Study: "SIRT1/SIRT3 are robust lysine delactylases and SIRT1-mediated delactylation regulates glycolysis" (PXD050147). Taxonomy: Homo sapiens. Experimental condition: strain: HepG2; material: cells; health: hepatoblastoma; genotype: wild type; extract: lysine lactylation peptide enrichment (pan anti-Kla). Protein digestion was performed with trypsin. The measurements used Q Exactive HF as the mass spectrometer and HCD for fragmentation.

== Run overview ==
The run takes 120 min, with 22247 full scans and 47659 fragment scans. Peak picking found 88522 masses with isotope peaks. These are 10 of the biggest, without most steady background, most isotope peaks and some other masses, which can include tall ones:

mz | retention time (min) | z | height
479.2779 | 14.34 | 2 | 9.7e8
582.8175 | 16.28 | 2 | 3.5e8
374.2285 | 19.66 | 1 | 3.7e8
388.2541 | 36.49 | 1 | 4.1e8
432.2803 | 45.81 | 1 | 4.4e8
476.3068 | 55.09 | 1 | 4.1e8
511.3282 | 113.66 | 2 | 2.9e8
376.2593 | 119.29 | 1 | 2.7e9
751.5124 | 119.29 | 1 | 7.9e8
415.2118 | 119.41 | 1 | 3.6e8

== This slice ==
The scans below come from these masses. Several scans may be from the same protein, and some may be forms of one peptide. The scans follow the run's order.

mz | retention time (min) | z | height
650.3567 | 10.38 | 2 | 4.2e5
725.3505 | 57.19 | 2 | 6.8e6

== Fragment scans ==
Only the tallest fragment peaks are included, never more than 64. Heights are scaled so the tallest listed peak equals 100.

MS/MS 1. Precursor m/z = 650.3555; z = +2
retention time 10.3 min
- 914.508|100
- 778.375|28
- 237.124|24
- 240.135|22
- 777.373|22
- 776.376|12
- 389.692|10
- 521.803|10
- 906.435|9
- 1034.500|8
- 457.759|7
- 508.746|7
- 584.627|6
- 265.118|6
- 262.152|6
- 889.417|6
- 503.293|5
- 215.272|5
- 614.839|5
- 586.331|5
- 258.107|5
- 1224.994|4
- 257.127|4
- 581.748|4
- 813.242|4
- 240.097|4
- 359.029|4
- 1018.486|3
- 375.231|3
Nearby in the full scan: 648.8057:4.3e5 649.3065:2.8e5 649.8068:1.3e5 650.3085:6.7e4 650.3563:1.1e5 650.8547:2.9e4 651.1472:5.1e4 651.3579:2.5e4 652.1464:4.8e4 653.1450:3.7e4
What it could be:
* AGEKPNK[Lactyl]QISR [likely, 80%]
From: CTD small phosphatase-like protein 2 (CTDSPL2, Q05D32), if the peptide is right
Ion assignments: y2 at 262.15 | y3 at 375.23 | y4 at 503.29 | y7 at 914.51 | y7++ at 457.76 | y8++ at 521.80 | y9++ at 586.33 | y10++ at 614.84 | b3 at 258.11 | b3-H2O at 240.10

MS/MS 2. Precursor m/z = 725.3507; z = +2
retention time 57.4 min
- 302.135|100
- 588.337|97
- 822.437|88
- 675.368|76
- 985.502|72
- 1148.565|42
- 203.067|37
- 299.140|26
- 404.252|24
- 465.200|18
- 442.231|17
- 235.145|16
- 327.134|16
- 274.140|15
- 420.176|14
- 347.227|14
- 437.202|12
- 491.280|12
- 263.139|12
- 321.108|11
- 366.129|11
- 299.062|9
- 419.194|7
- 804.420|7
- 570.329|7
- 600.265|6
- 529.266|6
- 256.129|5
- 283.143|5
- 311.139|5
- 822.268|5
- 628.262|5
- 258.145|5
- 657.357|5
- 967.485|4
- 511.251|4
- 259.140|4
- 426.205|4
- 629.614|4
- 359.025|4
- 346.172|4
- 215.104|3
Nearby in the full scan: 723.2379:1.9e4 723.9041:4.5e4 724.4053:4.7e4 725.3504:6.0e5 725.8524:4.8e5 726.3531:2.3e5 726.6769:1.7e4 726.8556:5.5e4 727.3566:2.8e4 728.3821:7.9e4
What it could be:
* SDVYYFSPSGK[Lactyl]K [very likely, 90%]
From: Methyl-CpG-binding domain protein 2 (MBD2, Q9UBB5)
Ion assignments: y2 at 347.23 | y3 at 404.25 | y4 at 491.28 | y5 at 588.34 | y6 at 675.37 | y7 at 822.44 | y8 at 985.50 | y9 at 1148.57 | b2 at 203.07 | b3 at 302.14 | b4 at 465.20 | b5 at 628.26 | y5-H2O at 570.33 | y6-H2O at 657.36 | y7-H2O at 804.42 | y8-H2O at 967.49 | a3 at 274.14 | a4 at 437.20 | a5 at 600.27 | int(DV) at 215.10 | int(VY-CO) at 235.15 | int(GK[Lactyl]) at 258.15 | int(VY) at 263.14 | int(YF-CO) at 283.14 | int(YY-CO) at 299.14 | int(YF) at 311.14 | int(YY) at 327.13 | int(FSPS) at 419.19 | int(VYY) at 426.21 | int(PSGK[Lactyl]) at 442.23

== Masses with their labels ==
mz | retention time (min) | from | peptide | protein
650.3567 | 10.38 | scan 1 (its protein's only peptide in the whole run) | AGEKPNK[Lactyl]QISR (uncertain) | CTDSPL2, if the peptide is right (rests on one peptide)
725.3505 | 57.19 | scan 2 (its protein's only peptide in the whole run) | SDVYYFSPSGK[Lactyl]K | MBD2 (rests on one peptide)